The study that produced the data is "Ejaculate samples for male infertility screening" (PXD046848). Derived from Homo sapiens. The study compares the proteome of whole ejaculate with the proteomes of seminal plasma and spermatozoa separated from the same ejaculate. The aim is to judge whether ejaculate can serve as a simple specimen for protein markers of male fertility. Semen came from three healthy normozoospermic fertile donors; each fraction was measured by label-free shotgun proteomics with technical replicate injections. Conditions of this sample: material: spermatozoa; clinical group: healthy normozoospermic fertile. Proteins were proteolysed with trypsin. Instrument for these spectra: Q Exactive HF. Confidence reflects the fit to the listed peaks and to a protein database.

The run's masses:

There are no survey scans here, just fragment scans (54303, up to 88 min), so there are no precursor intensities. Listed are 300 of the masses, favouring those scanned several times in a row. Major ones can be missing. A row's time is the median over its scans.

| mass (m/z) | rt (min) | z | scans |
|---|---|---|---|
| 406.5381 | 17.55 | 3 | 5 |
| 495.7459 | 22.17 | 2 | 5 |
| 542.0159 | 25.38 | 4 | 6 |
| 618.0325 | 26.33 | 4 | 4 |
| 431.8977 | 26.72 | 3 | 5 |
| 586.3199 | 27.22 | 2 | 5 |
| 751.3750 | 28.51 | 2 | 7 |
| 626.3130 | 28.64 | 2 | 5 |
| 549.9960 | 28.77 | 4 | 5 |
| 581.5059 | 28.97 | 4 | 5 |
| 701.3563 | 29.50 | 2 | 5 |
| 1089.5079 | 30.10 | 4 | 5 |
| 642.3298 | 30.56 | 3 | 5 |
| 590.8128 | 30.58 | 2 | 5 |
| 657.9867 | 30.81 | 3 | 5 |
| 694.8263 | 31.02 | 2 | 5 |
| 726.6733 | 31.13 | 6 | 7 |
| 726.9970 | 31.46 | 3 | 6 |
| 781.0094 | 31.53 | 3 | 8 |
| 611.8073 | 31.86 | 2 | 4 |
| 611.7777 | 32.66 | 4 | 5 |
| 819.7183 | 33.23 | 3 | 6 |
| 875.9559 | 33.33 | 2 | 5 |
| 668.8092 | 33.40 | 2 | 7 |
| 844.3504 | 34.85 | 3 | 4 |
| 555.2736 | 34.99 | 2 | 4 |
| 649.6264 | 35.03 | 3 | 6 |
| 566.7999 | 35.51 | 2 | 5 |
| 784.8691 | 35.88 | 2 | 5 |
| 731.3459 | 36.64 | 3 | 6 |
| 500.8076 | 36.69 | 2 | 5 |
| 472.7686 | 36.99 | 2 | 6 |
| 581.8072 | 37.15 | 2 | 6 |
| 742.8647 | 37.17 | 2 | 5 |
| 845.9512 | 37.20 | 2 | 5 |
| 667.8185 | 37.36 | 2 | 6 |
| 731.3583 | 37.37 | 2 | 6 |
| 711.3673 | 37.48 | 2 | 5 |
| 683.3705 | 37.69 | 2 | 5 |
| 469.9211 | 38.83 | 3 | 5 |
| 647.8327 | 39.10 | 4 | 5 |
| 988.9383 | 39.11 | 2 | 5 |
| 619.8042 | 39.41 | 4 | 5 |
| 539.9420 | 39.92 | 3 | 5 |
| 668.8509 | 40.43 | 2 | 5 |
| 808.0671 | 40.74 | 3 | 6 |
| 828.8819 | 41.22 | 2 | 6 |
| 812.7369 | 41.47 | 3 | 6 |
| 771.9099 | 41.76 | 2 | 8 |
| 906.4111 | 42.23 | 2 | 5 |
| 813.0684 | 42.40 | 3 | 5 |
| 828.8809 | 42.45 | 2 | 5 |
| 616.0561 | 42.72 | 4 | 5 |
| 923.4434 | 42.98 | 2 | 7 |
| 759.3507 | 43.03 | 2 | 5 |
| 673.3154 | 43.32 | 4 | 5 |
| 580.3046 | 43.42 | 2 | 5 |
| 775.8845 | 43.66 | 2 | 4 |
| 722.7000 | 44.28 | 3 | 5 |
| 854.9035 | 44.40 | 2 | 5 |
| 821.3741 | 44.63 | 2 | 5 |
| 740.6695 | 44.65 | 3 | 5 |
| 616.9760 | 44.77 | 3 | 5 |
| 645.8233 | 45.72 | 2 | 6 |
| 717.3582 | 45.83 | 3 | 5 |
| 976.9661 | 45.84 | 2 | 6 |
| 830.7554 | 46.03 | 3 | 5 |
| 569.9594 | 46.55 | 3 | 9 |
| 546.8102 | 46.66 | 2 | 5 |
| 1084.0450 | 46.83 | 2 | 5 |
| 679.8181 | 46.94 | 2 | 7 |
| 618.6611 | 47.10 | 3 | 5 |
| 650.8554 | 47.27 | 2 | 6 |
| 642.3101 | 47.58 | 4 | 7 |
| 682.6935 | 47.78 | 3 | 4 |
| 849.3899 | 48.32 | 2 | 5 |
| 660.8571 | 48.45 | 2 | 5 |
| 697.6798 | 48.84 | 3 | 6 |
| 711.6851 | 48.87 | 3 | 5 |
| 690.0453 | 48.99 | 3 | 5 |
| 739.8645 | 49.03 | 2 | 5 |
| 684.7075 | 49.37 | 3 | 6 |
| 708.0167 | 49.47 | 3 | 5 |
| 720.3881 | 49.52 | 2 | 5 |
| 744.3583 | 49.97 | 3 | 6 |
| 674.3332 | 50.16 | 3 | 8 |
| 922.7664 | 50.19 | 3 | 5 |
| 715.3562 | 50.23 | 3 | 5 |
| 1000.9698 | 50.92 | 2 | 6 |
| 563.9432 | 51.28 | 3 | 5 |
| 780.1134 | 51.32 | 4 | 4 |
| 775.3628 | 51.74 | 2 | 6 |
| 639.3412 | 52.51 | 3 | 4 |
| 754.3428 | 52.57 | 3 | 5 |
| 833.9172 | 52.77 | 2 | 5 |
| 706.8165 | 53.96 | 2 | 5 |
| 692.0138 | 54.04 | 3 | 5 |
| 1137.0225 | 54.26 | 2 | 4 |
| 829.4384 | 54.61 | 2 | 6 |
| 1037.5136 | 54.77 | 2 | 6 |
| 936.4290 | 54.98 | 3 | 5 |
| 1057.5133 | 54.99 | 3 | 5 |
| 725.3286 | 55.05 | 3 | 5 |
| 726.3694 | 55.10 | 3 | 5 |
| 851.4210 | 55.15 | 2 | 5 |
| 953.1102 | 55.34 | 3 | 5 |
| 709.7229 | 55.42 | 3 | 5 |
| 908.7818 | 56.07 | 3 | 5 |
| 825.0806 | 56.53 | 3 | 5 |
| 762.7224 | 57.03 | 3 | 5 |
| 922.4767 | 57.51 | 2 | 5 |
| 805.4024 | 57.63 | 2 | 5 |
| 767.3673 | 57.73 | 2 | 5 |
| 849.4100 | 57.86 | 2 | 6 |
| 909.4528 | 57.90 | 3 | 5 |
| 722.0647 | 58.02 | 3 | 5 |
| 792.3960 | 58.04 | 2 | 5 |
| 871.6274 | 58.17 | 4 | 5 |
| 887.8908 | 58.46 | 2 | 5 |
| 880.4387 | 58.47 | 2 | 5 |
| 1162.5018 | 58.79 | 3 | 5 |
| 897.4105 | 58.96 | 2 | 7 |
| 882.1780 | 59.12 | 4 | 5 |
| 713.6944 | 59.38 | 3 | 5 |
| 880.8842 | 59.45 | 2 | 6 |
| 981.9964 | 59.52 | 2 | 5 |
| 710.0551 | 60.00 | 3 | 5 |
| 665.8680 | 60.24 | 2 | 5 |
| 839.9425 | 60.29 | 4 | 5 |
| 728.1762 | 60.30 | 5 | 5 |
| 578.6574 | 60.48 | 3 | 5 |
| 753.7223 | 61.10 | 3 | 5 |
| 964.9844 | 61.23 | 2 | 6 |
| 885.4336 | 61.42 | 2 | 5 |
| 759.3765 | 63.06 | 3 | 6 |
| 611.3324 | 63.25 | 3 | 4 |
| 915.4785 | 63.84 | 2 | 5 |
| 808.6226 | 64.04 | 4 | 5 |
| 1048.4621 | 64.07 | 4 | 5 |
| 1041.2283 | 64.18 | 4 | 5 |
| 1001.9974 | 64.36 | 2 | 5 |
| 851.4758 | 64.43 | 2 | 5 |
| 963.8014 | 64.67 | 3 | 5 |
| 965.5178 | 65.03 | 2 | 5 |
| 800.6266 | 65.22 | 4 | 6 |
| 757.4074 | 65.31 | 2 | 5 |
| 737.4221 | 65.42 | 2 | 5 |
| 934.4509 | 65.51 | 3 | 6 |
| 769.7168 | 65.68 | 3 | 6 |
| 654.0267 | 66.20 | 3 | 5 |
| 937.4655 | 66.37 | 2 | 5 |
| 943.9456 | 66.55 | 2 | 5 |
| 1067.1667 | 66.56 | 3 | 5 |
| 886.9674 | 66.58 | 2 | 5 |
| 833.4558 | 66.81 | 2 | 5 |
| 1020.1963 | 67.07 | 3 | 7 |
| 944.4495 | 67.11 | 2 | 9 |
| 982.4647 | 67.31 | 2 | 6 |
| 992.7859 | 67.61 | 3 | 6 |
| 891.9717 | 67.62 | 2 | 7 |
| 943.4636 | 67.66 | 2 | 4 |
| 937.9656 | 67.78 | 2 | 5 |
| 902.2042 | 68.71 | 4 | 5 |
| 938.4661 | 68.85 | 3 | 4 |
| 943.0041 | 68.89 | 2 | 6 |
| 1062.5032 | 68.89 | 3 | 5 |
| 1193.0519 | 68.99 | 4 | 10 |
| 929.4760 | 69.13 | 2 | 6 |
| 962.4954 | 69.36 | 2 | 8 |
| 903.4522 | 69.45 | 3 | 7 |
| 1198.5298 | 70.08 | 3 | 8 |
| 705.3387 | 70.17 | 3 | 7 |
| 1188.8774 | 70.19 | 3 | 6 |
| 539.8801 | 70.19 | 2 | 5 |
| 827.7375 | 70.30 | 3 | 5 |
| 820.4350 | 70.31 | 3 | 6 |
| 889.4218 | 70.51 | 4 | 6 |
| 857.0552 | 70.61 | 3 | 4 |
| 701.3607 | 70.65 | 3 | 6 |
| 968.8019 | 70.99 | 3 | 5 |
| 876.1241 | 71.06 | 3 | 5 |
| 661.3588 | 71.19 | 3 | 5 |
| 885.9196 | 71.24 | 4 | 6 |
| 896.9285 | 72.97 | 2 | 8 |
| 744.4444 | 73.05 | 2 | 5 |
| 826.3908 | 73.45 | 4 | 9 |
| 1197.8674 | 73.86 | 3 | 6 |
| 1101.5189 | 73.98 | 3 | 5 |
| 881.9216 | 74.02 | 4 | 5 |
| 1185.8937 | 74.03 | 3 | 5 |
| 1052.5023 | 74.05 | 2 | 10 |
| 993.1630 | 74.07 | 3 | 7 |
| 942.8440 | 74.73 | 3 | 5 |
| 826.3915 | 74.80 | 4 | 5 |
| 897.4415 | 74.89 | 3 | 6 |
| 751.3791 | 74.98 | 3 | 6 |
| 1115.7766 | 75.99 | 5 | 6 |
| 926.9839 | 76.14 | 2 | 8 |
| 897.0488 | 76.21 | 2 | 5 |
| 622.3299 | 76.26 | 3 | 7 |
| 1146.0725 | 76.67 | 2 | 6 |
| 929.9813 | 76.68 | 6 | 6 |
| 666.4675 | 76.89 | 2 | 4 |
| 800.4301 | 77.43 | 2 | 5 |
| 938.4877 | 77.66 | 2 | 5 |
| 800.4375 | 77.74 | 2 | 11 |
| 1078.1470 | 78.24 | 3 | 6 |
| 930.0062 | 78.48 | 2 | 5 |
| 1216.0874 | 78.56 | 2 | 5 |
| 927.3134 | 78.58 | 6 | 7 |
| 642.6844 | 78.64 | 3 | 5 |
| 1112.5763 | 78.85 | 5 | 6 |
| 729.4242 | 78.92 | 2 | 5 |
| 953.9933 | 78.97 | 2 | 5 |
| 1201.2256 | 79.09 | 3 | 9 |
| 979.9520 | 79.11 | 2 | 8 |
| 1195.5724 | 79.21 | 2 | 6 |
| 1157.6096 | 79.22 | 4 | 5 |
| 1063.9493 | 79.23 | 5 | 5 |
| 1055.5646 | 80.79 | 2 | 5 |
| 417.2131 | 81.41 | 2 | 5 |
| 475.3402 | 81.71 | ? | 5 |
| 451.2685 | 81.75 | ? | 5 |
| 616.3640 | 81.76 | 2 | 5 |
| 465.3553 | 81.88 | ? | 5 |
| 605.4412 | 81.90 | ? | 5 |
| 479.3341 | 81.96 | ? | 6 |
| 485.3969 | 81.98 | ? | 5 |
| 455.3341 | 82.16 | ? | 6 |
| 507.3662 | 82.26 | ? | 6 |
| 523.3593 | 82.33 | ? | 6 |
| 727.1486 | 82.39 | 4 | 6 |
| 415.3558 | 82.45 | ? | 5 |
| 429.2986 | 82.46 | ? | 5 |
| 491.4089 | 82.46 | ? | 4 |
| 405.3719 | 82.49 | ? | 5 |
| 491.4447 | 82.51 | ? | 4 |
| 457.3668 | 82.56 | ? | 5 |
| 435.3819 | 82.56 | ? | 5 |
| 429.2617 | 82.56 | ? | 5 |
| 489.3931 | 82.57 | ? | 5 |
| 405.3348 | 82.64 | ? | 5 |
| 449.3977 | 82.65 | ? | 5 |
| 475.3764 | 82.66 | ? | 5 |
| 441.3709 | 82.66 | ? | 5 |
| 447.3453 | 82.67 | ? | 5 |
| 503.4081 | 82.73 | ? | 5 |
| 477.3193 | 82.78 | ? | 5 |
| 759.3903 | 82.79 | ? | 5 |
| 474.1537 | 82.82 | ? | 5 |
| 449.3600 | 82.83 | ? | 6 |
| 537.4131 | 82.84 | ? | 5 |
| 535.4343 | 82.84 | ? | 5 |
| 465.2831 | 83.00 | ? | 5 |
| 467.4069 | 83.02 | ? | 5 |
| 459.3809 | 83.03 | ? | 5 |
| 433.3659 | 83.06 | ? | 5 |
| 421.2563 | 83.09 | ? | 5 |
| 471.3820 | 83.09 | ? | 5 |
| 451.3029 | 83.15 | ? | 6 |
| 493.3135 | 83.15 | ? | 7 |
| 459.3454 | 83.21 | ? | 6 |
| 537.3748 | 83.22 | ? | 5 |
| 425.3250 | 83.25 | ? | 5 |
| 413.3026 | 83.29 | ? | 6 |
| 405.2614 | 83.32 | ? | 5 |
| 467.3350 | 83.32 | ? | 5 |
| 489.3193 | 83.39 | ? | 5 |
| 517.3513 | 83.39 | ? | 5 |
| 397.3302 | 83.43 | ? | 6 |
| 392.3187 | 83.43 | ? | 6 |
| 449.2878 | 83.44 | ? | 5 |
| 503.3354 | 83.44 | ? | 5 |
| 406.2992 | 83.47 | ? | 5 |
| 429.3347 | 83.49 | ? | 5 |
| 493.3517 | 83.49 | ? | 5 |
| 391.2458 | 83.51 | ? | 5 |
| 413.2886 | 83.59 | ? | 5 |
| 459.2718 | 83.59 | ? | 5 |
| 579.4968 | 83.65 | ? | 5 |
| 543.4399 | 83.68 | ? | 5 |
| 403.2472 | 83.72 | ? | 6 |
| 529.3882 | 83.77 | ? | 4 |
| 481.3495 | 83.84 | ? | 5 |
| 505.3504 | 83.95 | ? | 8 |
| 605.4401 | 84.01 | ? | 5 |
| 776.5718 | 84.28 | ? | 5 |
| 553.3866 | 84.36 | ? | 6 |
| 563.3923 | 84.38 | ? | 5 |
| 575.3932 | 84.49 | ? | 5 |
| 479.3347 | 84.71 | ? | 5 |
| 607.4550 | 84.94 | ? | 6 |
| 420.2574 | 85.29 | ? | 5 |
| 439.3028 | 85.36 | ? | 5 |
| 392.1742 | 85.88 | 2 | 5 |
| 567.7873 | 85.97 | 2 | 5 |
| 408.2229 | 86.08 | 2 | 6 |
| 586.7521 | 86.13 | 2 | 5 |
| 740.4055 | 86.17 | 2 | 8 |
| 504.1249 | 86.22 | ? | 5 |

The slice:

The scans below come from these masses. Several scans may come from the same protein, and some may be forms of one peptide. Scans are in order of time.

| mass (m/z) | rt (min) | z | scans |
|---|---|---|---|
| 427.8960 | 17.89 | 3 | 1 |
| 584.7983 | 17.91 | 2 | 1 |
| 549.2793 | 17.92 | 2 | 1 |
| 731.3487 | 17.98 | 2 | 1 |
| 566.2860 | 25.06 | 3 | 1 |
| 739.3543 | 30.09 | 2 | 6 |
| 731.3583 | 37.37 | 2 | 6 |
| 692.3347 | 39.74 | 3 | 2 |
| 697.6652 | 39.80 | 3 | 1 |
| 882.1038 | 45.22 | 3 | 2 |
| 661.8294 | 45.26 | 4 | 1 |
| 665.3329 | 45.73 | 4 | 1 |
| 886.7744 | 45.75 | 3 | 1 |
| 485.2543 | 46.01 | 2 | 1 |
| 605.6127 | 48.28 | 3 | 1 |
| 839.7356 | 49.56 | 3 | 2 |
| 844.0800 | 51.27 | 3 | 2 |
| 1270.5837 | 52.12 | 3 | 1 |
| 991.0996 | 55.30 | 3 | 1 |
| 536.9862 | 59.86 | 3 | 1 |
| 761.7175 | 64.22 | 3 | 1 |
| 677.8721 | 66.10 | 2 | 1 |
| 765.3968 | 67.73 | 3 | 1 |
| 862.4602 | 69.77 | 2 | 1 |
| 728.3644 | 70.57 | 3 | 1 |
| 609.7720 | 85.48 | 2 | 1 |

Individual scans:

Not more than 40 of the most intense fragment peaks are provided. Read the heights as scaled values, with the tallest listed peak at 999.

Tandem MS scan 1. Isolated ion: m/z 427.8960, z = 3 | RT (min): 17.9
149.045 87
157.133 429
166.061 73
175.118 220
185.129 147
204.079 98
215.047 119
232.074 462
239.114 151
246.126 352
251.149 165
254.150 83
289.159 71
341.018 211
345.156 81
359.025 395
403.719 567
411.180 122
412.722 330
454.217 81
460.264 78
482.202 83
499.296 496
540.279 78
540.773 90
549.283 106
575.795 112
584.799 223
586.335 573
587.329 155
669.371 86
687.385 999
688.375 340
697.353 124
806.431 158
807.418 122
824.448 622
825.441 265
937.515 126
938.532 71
Ranked matches:
1. LAC[Carbamidomethyl]IHTSPLNR (firm, 99%)
Peak assignments: a_2 = 157.133; y_1 = 175.118; b_2 = 185.129; int. AC[Carbamidomethyl]-CO = 204.079; int. AC[Carbamidomethyl] = 232.074; int. HT = 239.114; int. IH = 251.149; y_2 = 289.159; b_3 = 345.156; y_7-H2O++ = 403.719; int. C[Carbamidomethyl]IH = 411.180; y_7++ = 412.722; y_8-H2O++ = 460.264; y_4 = 499.296; y_9-H2O++ = 540.279; y_9-NH3++ = 540.773; y_9++ = 549.283; y_10-H2O++ = 575.795; y_10++ = 584.799; y_5 = 586.335; y_6-H2O = 669.371; y_6 = 687.385; y_7-H2O = 806.431; y_7-NH3 = 807.418; y_7 = 824.448; y_8 = 937.515

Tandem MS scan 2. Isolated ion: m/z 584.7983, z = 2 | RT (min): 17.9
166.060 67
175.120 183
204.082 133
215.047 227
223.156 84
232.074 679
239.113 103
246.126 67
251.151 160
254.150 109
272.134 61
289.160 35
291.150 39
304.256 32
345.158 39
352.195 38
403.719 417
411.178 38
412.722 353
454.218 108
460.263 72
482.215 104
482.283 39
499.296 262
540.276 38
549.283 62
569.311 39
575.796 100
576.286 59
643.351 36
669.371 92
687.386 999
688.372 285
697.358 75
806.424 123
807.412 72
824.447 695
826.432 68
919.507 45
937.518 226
Relative to scan 1, this peptide measures about 113.08 Da lighter. Recurring here: that scan's y_1, y_2, y_4, y_6, y_7, y_7++, y_8 and y_9++. Moved by the same mass: scan 1's b_3 to 232.074 (b_2 here).
Ranked matches:
1. AC[Carbamidomethyl]IHTSPLNR (firm, 99%)
Peak assignments: y_1 = 175.120; a_2 = 204.082; int. IH-CO = 223.156; b_2 = 232.074; int. HT = 239.113; int. IH = 251.151; y_2-NH3 = 272.134; y_2 = 289.160; b_3 = 345.158; int. IHT = 352.195; y_7-H2O++ = 403.719; int. C[Carbamidomethyl]IH = 411.178; y_7++ = 412.722; y_8-H2O++ = 460.263; b_4 = 482.215; y_4 = 499.296; y_9-H2O++ = 540.276; y_9++ = 549.283; y_5-NH3 = 569.311; precursor-H2O++ = 575.796; precursor-NH3++ = 576.286; y_6-H2O = 669.371; y_6 = 687.386; y_7-H2O = 806.424; y_7-NH3 = 807.412; y_7 = 824.447; y_8-H2O = 919.507; y_8 = 937.518

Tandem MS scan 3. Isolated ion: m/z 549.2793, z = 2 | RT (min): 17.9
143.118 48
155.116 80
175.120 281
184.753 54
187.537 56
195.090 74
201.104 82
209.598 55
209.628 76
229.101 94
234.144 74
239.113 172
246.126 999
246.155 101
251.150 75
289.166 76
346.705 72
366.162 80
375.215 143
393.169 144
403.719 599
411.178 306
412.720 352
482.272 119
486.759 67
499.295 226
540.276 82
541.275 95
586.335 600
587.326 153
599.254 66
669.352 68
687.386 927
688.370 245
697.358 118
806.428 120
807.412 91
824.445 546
Against scan 2, this peptide measures about 71.04 Da lighter. The peaks in common include scan 2's y_1, y_2, y_4, y_6, y_7 and y_7++. Shifted by that mass: that scan's b_4 to 411.178 (b_3 here).
Ranked matches:
1. C[Carbamidomethyl]IHTSPLNR (firm, 99%)
Peak assignments: y_1 = 175.120; int. HT = 239.113; a_2 = 246.126; int. IH = 251.150; y_2 = 289.166; b_3-H2O = 393.169; y_7-H2O++ = 403.719; b_3 = 411.178; y_7++ = 412.720; y_4-NH3 = 482.272; y_4 = 499.295; precursor-H2O++ = 540.276; y_5 = 586.335; b_5 = 599.254; y_6 = 687.386; y_7-H2O = 806.428; y_7-NH3 = 807.412; y_7 = 824.445

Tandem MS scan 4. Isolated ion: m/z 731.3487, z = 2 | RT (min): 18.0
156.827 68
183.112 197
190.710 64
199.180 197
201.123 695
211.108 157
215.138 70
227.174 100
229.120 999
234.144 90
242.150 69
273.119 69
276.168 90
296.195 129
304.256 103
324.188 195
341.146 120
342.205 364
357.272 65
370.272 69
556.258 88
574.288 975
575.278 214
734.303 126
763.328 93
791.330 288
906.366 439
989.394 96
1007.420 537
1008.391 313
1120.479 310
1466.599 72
Ranked matches:
1. EVILTN[Deamidated]GC[Carbamidomethyl]PGGESK (firm, 99%)
Peak assignments: a_2 = 201.123; b_2-H2O = 211.108; int. LT = 215.138; b_2 = 229.120; y_2 = 234.144; b_3-H2O = 324.188; int. PGGE = 341.146; b_3 = 342.205; y_6 = 574.288; y_7 = 734.303; y_8 = 791.330; y_9 = 906.366; y_10-H2O = 989.394; y_10 = 1007.420; y_11 = 1120.479

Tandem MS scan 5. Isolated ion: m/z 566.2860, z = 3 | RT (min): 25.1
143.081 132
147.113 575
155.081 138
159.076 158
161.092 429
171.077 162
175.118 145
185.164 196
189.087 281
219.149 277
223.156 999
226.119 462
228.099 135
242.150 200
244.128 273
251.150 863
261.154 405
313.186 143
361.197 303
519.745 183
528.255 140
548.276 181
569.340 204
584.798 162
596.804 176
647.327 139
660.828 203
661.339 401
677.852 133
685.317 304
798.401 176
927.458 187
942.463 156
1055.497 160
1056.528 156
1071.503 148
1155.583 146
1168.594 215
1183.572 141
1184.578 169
Ranked matches:
1. TSGPSVIQEIHQESGK (firm, 99%)
Peak assignments: y_1 = 147.113; a_2 = 161.092; b_2-H2O = 171.077; b_2 = 189.087; b_3-H2O = 228.099; y_9-NH3++ = 519.745; y_9++ = 528.255; y_5 = 548.276; y_10++ = 584.798; y_12++ = 677.852; y_6 = 685.317; y_7 = 798.401; y_8 = 927.458; y_9 = 1055.497; y_10 = 1168.594

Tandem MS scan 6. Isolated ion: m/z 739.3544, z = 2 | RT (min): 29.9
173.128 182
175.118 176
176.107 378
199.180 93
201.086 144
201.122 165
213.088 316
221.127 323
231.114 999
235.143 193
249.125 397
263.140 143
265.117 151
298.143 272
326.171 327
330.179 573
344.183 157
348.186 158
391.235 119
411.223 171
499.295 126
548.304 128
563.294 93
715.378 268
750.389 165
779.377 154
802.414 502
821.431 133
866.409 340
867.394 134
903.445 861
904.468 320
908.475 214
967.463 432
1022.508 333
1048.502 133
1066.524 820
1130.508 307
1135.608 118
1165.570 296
Ranked matches:
1. FTVYTSSELQM[Oxidation]R (firm, 99%)
Peak assignments: y_1 = 175.118; a_2 = 221.127; b_2-H2O = 231.114; b_2 = 249.125; b_3-H2O = 330.179; b_3 = 348.186; y_4-CH4SO = 499.295; y_4 = 563.294; y_6-CH4SO = 715.378; y_6 = 779.377; y_7 = 866.409; y_8 = 967.463; y_9-CH4SO = 1066.524; y_9 = 1130.508
Apparently also in the isolation window: ETLLNSATTSLNSK, charge 2, m/z 739.89; its peaks: b_3 = 344.183; y_5 = 548.304; y_8 = 821.431; y_9 = 908.475; y_10 = 1022.508

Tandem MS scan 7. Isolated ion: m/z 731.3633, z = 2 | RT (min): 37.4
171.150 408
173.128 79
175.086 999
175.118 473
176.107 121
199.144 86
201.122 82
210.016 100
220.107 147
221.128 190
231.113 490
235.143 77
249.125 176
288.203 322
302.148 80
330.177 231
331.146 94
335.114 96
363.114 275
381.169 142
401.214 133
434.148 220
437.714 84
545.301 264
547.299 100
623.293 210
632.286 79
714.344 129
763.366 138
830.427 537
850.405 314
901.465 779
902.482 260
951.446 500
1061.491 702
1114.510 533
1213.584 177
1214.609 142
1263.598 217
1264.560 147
Relative to scan 6, this peptide measures about 15.98 Da lighter. The peaks in common include that scan's b_2 and y_1. Shifted by that mass: scan 6's y_4 to 547.299, y_9 to 1114.510.
Ranked matches:
1. FTVYTSSELQMR (good, 90%)
Peak assignments: y_1 = 175.118; a_2 = 221.128; b_2-H2O = 231.113; b_2 = 249.125; b_3-H2O = 330.177; y_4 = 547.299; y_6 = 763.366; y_7 = 850.405; y_8 = 951.446; y_9 = 1114.510; y_10 = 1213.584

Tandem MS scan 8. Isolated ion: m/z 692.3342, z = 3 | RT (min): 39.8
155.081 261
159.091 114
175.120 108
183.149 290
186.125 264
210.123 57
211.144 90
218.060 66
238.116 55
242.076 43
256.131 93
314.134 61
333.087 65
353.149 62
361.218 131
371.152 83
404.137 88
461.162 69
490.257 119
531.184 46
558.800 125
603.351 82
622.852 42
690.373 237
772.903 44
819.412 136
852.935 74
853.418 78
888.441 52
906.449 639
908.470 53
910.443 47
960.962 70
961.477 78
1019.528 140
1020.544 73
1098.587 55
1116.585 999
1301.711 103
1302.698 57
Ranked matches:
1. GPTDC[Carbamidomethyl]GWGKPISESLESVR (firm, 99%)
Peak assignments: b_2 = 155.081; imm W = 159.091; y_1 = 175.120; int. PI-CO = 183.149; int. GK = 186.125; int. PI = 211.144; int. C[Carbamidomethyl]G = 218.060; b_3-H2O = 238.116; b_3 = 256.131; int. PTD = 314.134; int. DC[Carbamidomethyl]G = 333.087; b_4-H2O = 353.149; y_3 = 361.218; b_4 = 371.152; int. C[Carbamidomethyl]GW = 404.137; int. C[Carbamidomethyl]GWG = 461.162; y_4 = 490.257; b_5 = 531.184; y_10++ = 558.800; y_5 = 603.351; y_11++ = 622.852; y_6 = 690.373; y_14++ = 772.903; y_7 = 819.412; y_15++ = 852.935; y_8-H2O = 888.441; y_8 = 906.449; y_16++ = 910.443; y_17++ = 960.962; y_9 = 1019.528; y_10-H2O = 1098.587; y_10 = 1116.585; y_12 = 1301.711

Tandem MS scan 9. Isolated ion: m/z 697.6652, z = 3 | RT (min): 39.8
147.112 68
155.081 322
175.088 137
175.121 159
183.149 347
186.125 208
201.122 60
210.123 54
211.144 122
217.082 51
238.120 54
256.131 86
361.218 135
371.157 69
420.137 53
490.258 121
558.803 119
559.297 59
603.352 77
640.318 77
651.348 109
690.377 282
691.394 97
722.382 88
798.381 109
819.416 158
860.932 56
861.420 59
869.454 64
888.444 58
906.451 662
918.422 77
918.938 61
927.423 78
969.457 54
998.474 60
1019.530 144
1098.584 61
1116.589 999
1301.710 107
Compared with scan 8, this peptide measures about 15.99 Da heavier. Shared peaks include scan 8's y_5, y_6, y_7, y_8, y_9, y_10, y_10++ and y_12. Moved by the same mass, divided by the ion's charge: scan 8's y_15++ to 860.932, y_16++ to 918.422.
Ranked matches:
1. GPTDC[Carbamidomethyl]GW[Oxidation]GKPISESLESVR (fair, 75%)
2. other (speculative, 25%)
Peak assignments: b_2 = 155.081; y_1 = 175.121; int. PI-CO = 183.149; int. GK = 186.125; int. IS = 201.122; int. PI = 211.144; int. TD = 217.082; b_3-H2O = 238.120; b_3 = 256.131; y_3 = 361.218; b_4 = 371.157; int. C[Carbamidomethyl]GW[Oxidation] = 420.137; y_4 = 490.258; y_10++ = 558.803; y_5 = 603.352; y_12++ = 651.348; y_6 = 690.377; y_7 = 819.416; y_15++ = 860.932; y_8-H2O = 888.444; y_8 = 906.451; y_16++ = 918.422; y_9 = 1019.530; y_10-H2O = 1098.584; y_10 = 1116.589; y_12 = 1301.710

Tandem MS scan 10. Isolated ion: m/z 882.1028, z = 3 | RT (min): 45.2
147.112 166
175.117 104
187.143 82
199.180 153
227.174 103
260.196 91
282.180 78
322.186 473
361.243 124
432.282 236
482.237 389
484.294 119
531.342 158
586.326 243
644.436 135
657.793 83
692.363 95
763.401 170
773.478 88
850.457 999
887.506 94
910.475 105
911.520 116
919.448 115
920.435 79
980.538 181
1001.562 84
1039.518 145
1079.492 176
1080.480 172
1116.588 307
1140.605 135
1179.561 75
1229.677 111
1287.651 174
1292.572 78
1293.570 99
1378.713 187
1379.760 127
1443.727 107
Ranked matches:
1. KESHPLAFEC[Carbamidomethyl]DTLDNNEIVATIK (firm, 99%)
Peak assignments: y_1 = 147.112; y_2 = 260.196; int. PLA = 282.180; y_3 = 361.243; y_4 = 432.282; b_4 = 482.237; y_5 = 531.342; y_6 = 644.436; b_11++ = 657.793; b_6 = 692.363; b_7 = 763.401; y_7 = 773.478; y_8 = 887.506; b_8 = 910.475; y_9 = 1001.562; b_9 = 1039.518; y_10 = 1116.588; y_11 = 1229.677

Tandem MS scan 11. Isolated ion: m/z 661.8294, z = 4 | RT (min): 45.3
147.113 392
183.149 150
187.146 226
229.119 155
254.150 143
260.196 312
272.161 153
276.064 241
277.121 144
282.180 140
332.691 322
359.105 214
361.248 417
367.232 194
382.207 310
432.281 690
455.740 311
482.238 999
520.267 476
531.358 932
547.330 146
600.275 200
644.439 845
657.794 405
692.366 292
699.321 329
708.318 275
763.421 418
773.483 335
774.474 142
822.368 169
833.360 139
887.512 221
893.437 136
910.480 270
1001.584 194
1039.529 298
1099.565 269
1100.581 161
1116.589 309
Same neutral mass as scan 10, in a different charge state and at about the same time. The peaks in common include scan 10's y_1, y_2, y_3, y_4, y_6, y_7, y_8 and y_10.
Ranked matches:
1. KESHPLAFEC[Carbamidomethyl]DTLDNNEIVATIK (firm, 99%)
Peak assignments: y_1 = 147.113; int. LD = 229.119; int. VAT-H2O = 254.150; y_2 = 260.196; int. VAT = 272.161; int. C[Carbamidomethyl]D = 276.064; int. FE = 277.121; int. PLA = 282.180; y_3 = 361.248; b_7++ = 382.207; y_4 = 432.281; b_8++ = 455.740; b_4 = 482.238; b_9++ = 520.267; y_5 = 531.358; b_10++ = 600.275; y_6 = 644.439; b_11++ = 657.794; b_6 = 692.366; b_12-H2O++ = 699.321; b_12++ = 708.318; b_7 = 763.421; y_7 = 773.483; b_14++ = 822.368; y_8 = 887.512; b_8-NH3 = 893.437; b_8 = 910.480; b_9 = 1039.529; y_10-NH3 = 1099.565; y_10 = 1116.589

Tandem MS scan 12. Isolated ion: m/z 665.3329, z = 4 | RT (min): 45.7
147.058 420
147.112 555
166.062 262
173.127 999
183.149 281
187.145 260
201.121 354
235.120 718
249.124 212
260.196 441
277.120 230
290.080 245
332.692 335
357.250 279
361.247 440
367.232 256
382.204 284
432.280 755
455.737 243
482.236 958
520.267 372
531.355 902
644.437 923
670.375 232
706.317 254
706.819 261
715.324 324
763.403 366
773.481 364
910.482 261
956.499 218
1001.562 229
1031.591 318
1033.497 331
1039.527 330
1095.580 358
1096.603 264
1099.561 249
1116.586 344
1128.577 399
Compared with scan 11, this peptide measures about 14.01 Da heavier. The peaks in common include scan 11's y_1, y_2, y_3, y_4, y_5, y_6, y_7 and y_10. Shifted by that mass, divided by the ion's charge: that scan's b_12++ to 715.324.
Ranked matches:
1. KESHPLAFEC[Propionamide]DTLDNNEIVATIK (fair, 70%)
2. other (speculative, 30%)
Peak assignments: y_1 = 147.112; int. HP = 235.120; int. FE-CO = 249.124; y_2 = 260.196; int. FE = 277.120; int. C[Propionamide]D = 290.080; y_3 = 361.247; b_7++ = 382.204; y_4 = 432.280; b_8++ = 455.737; b_4 = 482.236; b_9++ = 520.267; y_5 = 531.355; y_6 = 644.437; b_12-H2O++ = 706.317; b_12-NH3++ = 706.819; b_12++ = 715.324; b_7 = 763.403; y_7 = 773.481; b_8 = 910.482; y_9 = 1001.562; b_9 = 1039.527; y_10-NH3 = 1099.561; y_10 = 1116.586

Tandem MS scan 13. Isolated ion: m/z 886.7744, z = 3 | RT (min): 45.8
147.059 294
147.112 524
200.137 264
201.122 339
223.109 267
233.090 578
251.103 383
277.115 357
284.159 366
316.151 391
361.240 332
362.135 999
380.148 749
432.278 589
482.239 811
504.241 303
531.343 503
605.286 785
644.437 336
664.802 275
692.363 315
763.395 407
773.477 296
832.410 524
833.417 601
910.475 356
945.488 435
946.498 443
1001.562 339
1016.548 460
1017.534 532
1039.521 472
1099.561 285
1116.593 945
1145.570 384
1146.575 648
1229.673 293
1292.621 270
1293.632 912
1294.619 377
Ranked matches: unidentified

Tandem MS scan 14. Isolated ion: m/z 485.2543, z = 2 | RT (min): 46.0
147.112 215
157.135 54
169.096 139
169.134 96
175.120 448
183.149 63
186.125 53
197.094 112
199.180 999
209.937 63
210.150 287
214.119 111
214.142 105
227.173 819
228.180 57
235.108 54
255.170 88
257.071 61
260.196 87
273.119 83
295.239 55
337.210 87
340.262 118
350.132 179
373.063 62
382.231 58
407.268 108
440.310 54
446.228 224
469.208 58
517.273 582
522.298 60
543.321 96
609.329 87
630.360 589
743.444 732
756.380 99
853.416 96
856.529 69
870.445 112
Ranked matches:
1. VNFSDFIK (firm, 99%)
Peak assignments: y_1 = 147.112; a_2 = 186.125; b_2-NH3 = 197.094; b_2 = 214.119; y_2 = 260.196; y_3 = 407.268; y_4 = 522.298; y_5 = 609.329; y_6 = 756.380; y_7-NH3 = 853.416; y_7 = 870.445
Apparently also in the isolation window: LLLLAGVDR, charge 2, m/z 485.31; its peaks: y_1 = 175.120; b_3 = 340.262; y_5 = 517.273; y_6 = 630.360; y_7 = 743.444; y_8 = 856.529

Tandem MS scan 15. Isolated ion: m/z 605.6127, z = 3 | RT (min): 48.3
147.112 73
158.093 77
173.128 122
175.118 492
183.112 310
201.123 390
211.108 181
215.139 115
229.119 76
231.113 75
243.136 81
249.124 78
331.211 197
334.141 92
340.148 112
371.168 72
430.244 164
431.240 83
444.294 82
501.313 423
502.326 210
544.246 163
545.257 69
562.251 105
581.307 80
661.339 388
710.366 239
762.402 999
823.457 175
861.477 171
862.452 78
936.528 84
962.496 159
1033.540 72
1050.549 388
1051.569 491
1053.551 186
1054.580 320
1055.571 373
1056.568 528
Ranked matches:
1. EVEFGMC[Carbamidomethyl]TVTC[Carbamidomethyl]GIGVR (firm, 99%)
Peak assignments: y_1-NH3 = 158.093; y_1 = 175.118; a_2 = 201.123; b_2-H2O = 211.108; b_2 = 229.119; y_3 = 331.211; int. EFG = 334.141; b_3-H2O = 340.148; y_8++ = 431.240; y_4 = 444.294; y_5 = 501.313; b_5-H2O = 544.246; b_5 = 562.251; y_6 = 661.339; y_7 = 762.402; y_8 = 861.477; y_9 = 962.496

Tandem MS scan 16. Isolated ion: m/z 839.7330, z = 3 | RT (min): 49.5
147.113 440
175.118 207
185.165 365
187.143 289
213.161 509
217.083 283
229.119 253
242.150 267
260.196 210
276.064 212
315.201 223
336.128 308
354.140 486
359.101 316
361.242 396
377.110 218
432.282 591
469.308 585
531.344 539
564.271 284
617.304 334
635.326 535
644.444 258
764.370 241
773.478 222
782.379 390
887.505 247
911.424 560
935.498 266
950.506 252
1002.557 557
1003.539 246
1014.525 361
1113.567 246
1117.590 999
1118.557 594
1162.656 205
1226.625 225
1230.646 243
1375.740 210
Compared with scan 10, the neutral mass is about 127.11 Da lighter. Shared peaks include that scan's y_1, y_2, y_3, y_4, y_5, y_6, y_7 and y_8.
Ranked matches:
1. ESHPLAFEC[Carbamidomethyl]DTLDN[Deamidated]NEIVATIK (fair, 75%)
2. ESHPLAFEC[Carbamidomethyl]DTLDNN[Deamidated]EIVATIK (speculative, 20%)
The peaks do not settle the modification site.
Peak assignments, assuming the first: y_1 = 147.113; int. IV-CO = 185.165; int. IV = 213.161; b_2 = 217.083; int. LD = 229.119; y_2 = 260.196; int. C[Carbamidomethyl]D = 276.064; b_3-H2O = 336.128; b_3 = 354.140; int. C[Carbamidomethyl]DT-H2O = 359.101; y_3 = 361.242; int. C[Carbamidomethyl]DT = 377.110; y_4 = 432.282; y_5 = 531.344; b_5 = 564.271; b_6-H2O = 617.304; b_6 = 635.326; y_6 = 644.444; b_7-H2O = 764.370; y_7 = 773.478; b_7 = 782.379; y_8 = 887.505; b_8 = 911.424; y_9 = 1002.557; y_10 = 1117.590; y_11 = 1230.646

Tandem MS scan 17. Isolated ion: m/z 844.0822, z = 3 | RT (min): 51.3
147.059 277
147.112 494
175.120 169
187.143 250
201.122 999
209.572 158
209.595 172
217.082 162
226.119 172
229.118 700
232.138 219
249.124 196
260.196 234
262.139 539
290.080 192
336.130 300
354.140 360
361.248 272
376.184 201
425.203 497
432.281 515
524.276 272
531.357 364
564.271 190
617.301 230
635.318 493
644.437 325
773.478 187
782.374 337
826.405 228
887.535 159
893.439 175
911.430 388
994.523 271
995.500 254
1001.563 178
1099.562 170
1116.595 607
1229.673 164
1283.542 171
Against scan 10, this peptide measures about 114.06 Da lighter. Recurring here: scan 10's y_2, y_3, y_4, y_6, y_7, y_9, y_10 and y_11.
Ranked matches:
1. ESHPLAFEC[Propionamide]DTLDNNEIVATIK (fair, 70%)
2. other (speculative, 30%)
Peak assignments: y_1 = 147.112; int. LD-CO = 201.122; b_2 = 217.082; int. LD = 229.118; y_2 = 260.196; int. C[Propionamide]D = 290.080; b_3-H2O = 336.130; b_3 = 354.140; y_3 = 361.248; y_4 = 432.281; y_5 = 531.357; b_5 = 564.271; b_6-H2O = 617.301; b_6 = 635.318; y_6 = 644.437; y_7 = 773.478; b_7 = 782.374; y_8 = 887.535; b_8 = 911.430; y_9 = 1001.563; y_10-NH3 = 1099.562; y_10 = 1116.595; y_11 = 1229.673; b_11-H2O = 1283.542

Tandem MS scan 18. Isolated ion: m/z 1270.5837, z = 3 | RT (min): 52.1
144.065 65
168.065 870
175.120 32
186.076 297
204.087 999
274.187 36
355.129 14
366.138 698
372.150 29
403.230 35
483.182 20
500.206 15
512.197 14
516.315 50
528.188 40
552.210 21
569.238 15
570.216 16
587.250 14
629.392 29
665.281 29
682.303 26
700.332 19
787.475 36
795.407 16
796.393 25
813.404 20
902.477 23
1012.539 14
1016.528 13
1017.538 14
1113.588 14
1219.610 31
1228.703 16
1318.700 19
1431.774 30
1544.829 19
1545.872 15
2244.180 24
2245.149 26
Ranked matches: none found

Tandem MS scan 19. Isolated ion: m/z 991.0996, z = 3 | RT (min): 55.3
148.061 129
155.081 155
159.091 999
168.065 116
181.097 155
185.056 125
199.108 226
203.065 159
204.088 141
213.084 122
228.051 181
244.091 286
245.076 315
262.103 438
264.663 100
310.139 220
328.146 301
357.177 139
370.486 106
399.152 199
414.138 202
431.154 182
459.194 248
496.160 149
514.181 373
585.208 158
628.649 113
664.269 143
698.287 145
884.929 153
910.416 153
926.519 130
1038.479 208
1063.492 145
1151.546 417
Ranked matches:
1. YKDSTSLDQLPTEMPGEDDALSEWNE as its M+1 isotope (tentative, 60%)
2. other (tentative, 40%)
Peak assignments: y_1 = 148.061; int. PG = 155.081; imm W = 159.091; int. PT-H2O = 181.097; int. DS-H2O = 185.056; int. PT = 199.108; int. DS = 203.065; y_2-H2O = 244.091; y_2-NH3 = 245.076; y_2 = 262.103; int. LDQ = 357.177; int. PGED = 399.152; y_3-NH3 = 431.154; int. PTEM = 459.194; int. PGEDD = 514.181; y_5 = 664.269; b_8 = 910.416; b_9 = 1038.479; b_10 = 1151.546

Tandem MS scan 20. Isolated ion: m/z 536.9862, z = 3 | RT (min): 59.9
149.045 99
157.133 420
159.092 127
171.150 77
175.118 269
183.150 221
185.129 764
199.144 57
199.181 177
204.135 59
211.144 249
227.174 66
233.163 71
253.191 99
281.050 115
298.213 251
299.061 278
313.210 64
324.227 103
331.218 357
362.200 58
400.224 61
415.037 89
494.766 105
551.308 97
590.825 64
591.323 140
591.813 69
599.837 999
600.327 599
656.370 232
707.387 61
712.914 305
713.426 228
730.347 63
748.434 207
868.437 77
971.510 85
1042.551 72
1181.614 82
Ranked matches:
1. IALLPLLQAETDRR (firm, 99%)
Peak assignments: a_2 = 157.133; y_1 = 175.118; int. LP-CO = 183.150; b_2 = 185.129; int. LL-CO = 199.181; int. LP = 211.144; int. LL = 227.174; b_3 = 298.213; y_2-H2O = 313.210; int. LLP = 324.227; y_2 = 331.218; y_8++ = 494.766; y_9++ = 551.308; y_10-H2O++ = 590.825; y_10-NH3++ = 591.323; y_10++ = 599.837; y_11++ = 656.370; y_12++ = 712.914; y_6-NH3 = 730.347; y_13++ = 748.434; y_8-NH3 = 971.510; y_10-NH3 = 1181.614

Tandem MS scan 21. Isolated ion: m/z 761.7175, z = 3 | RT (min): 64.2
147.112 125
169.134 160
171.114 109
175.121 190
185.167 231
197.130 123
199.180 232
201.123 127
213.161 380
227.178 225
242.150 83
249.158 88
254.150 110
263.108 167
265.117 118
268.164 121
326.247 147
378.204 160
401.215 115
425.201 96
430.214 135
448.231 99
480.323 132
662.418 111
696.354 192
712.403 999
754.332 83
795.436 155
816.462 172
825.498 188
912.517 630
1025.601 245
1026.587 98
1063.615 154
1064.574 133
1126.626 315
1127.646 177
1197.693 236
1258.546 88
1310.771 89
Ranked matches:
1. LLAQLLGTSEEDSMVGTLYDK (good, 90%)
Peak assignments: y_1 = 147.112; a_2 = 199.180; b_2 = 227.178; y_3 = 425.201; y_6 = 696.354; y_7 = 795.436; b_10 = 1026.587
Apparently also in the isolation window: VLLATLSIPITPER, charge 2, m/z 761.97; its peaks: y_1 = 175.121; b_2 = 213.161; b_3 = 326.247; y_3 = 401.215; y_6 = 712.403; y_8 = 912.517; y_9 = 1025.601; y_11 = 1197.693; y_12 = 1310.771

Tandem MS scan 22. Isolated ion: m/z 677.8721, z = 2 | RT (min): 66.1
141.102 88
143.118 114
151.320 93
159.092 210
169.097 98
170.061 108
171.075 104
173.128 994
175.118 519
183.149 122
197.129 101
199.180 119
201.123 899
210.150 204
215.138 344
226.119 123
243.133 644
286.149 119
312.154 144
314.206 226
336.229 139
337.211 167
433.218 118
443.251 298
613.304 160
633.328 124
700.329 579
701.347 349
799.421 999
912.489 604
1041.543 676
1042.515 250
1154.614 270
Ranked matches:
1. SIIEIVSYFQR (firm, 99%)
Peak assignments: a_2 = 173.128; y_1 = 175.118; b_2 = 201.123; int. IE-CO = 215.138; int. IE = 243.133; y_2-NH3 = 286.149; b_3 = 314.206; y_3-NH3 = 433.218; b_4 = 443.251; y_4 = 613.304; y_5 = 700.329; y_7 = 912.489; y_8 = 1041.543; y_9 = 1154.614

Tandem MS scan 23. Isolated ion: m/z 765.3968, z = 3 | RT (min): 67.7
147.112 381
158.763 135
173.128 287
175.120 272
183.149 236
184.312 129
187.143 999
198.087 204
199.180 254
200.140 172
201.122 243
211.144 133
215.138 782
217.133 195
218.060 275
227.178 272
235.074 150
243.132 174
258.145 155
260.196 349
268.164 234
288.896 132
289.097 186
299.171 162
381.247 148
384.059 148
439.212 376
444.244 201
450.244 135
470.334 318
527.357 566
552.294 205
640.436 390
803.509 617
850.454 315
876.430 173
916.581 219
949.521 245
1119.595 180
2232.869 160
Ranked matches:
1. GC[Carbamidomethyl]ASTGVIMSVNNSLYLGPILK (good, 90%)
Peak assignments: y_1 = 147.112; y_3++ = 187.143; b_2 = 218.060; int. TGV = 258.145; y_2 = 260.196; int. LGP = 268.164; b_3 = 289.097; int. LGPI = 381.247; y_4 = 470.334; y_5 = 527.357; y_6 = 640.436; y_7 = 803.509; y_8 = 916.581

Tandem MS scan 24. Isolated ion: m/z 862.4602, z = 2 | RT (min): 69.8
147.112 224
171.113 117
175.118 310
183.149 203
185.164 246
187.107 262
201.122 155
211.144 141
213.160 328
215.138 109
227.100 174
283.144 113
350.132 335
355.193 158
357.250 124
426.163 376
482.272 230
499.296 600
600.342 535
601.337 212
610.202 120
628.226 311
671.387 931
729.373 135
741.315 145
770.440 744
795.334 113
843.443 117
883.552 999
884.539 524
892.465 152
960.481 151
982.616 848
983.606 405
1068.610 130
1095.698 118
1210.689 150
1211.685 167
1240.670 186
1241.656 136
Ranked matches: none found

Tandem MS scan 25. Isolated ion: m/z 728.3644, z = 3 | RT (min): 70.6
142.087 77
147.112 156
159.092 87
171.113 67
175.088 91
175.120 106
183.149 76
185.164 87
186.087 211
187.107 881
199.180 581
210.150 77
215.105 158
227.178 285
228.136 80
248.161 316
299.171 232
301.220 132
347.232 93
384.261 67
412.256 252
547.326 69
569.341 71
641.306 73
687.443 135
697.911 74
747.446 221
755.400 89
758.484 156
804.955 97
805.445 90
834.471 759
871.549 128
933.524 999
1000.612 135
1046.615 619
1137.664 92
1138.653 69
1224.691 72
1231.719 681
Ranked matches: no confident match

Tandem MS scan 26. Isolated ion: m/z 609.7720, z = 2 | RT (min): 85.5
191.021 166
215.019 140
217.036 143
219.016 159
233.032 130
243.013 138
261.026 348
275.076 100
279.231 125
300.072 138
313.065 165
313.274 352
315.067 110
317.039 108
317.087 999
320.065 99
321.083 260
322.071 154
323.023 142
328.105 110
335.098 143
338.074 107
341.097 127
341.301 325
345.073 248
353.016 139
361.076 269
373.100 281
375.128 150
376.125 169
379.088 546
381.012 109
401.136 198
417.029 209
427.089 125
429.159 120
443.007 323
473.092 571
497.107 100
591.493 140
Ranked matches: unassigned

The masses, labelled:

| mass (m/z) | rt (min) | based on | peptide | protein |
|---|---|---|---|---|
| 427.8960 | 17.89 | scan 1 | LAC[Carbamidomethyl]IHTSPLNR | SPACA1 |
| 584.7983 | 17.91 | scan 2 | AC[Carbamidomethyl]IHTSPLNR | SPACA1 |
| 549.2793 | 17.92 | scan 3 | C[Carbamidomethyl]IHTSPLNR | SPACA1 |
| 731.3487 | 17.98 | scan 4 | EVILTN[Deamidated]GC[Carbamidomethyl]PGGESK | SPACA1 |
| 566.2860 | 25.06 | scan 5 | TSGPSVIQEIHQESGK | C10orf62 |
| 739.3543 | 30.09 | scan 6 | FTVYTSSELQM[Oxidation]R | SPACA1 |
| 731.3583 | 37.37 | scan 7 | FTVYTSSELQMR | SPACA1 |
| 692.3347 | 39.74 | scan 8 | GPTDC[Carbamidomethyl]GWGKPISESLESVR | SPACA1 |
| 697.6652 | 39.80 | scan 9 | GPTDC[Carbamidomethyl]GW[Oxidation]GKPISESLESVR (uncertain) | SPACA1, if the peptide is right |
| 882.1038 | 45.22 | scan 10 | KESHPLAFEC[Carbamidomethyl]DTLDNNEIVATIK | SPACA1 |
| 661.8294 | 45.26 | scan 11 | KESHPLAFEC[Carbamidomethyl]DTLDNNEIVATIK | SPACA1 |
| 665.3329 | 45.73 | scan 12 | KESHPLAFEC[Propionamide]DTLDNNEIVATIK (uncertain) | SPACA1, if the peptide is right |
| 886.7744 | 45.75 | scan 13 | unknown | - |
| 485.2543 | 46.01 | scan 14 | VNFSDFIK | EFCAB3 |
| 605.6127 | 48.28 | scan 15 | EVEFGMC[Carbamidomethyl]TVTC[Carbamidomethyl]GIGVR | SPACA1 |
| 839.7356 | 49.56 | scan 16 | ESHPLAFEC[Carbamidomethyl]DTLDN[Deamidated]NEIVATIK (site uncertain) | SPACA1 |
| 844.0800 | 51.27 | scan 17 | ESHPLAFEC[Propionamide]DTLDNNEIVATIK (uncertain) | SPACA1, if the peptide is right |
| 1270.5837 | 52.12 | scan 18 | unknown | - |
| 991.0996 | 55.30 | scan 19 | YKDSTSLDQLPTEMPGEDDALSEWNE as its M+1 isotope (uncertain) | SPACA1, if the peptide is right |
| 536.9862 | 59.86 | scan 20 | IALLPLLQAETDRR | NDUFA13 |
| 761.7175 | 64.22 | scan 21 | LLAQLLGTSEEDSMVGTLYDK | MYG1 |
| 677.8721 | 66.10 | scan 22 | SIIEIVSYFQR | EFCAB3 |
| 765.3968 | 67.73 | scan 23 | GC[Carbamidomethyl]ASTGVIMSVNNSLYLGPILK | ACADS |
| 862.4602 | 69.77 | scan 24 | unknown | - |
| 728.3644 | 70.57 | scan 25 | unknown | - |
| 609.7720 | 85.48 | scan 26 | unknown | - |

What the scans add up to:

- Scans 1, 2, 3, 4, 6, 7, 8, 10, 11, 15 and 16: 9 peptides of Sperm acrosome membrane-associated protein 1 (SPACA1, Q9HBV2). These scans cover residues 78-107, 117-146 and 174-208 of its 294 residues. Scans 9, 12, 17 and 19 may belong here too.
- Scans 14 and 22: 2 peptides of EF-hand calcium-binding domain-containing protein 3 (EFCAB3, Q8N7B9). These scans cover residues 103-110 and 157-167 of its 438 residues.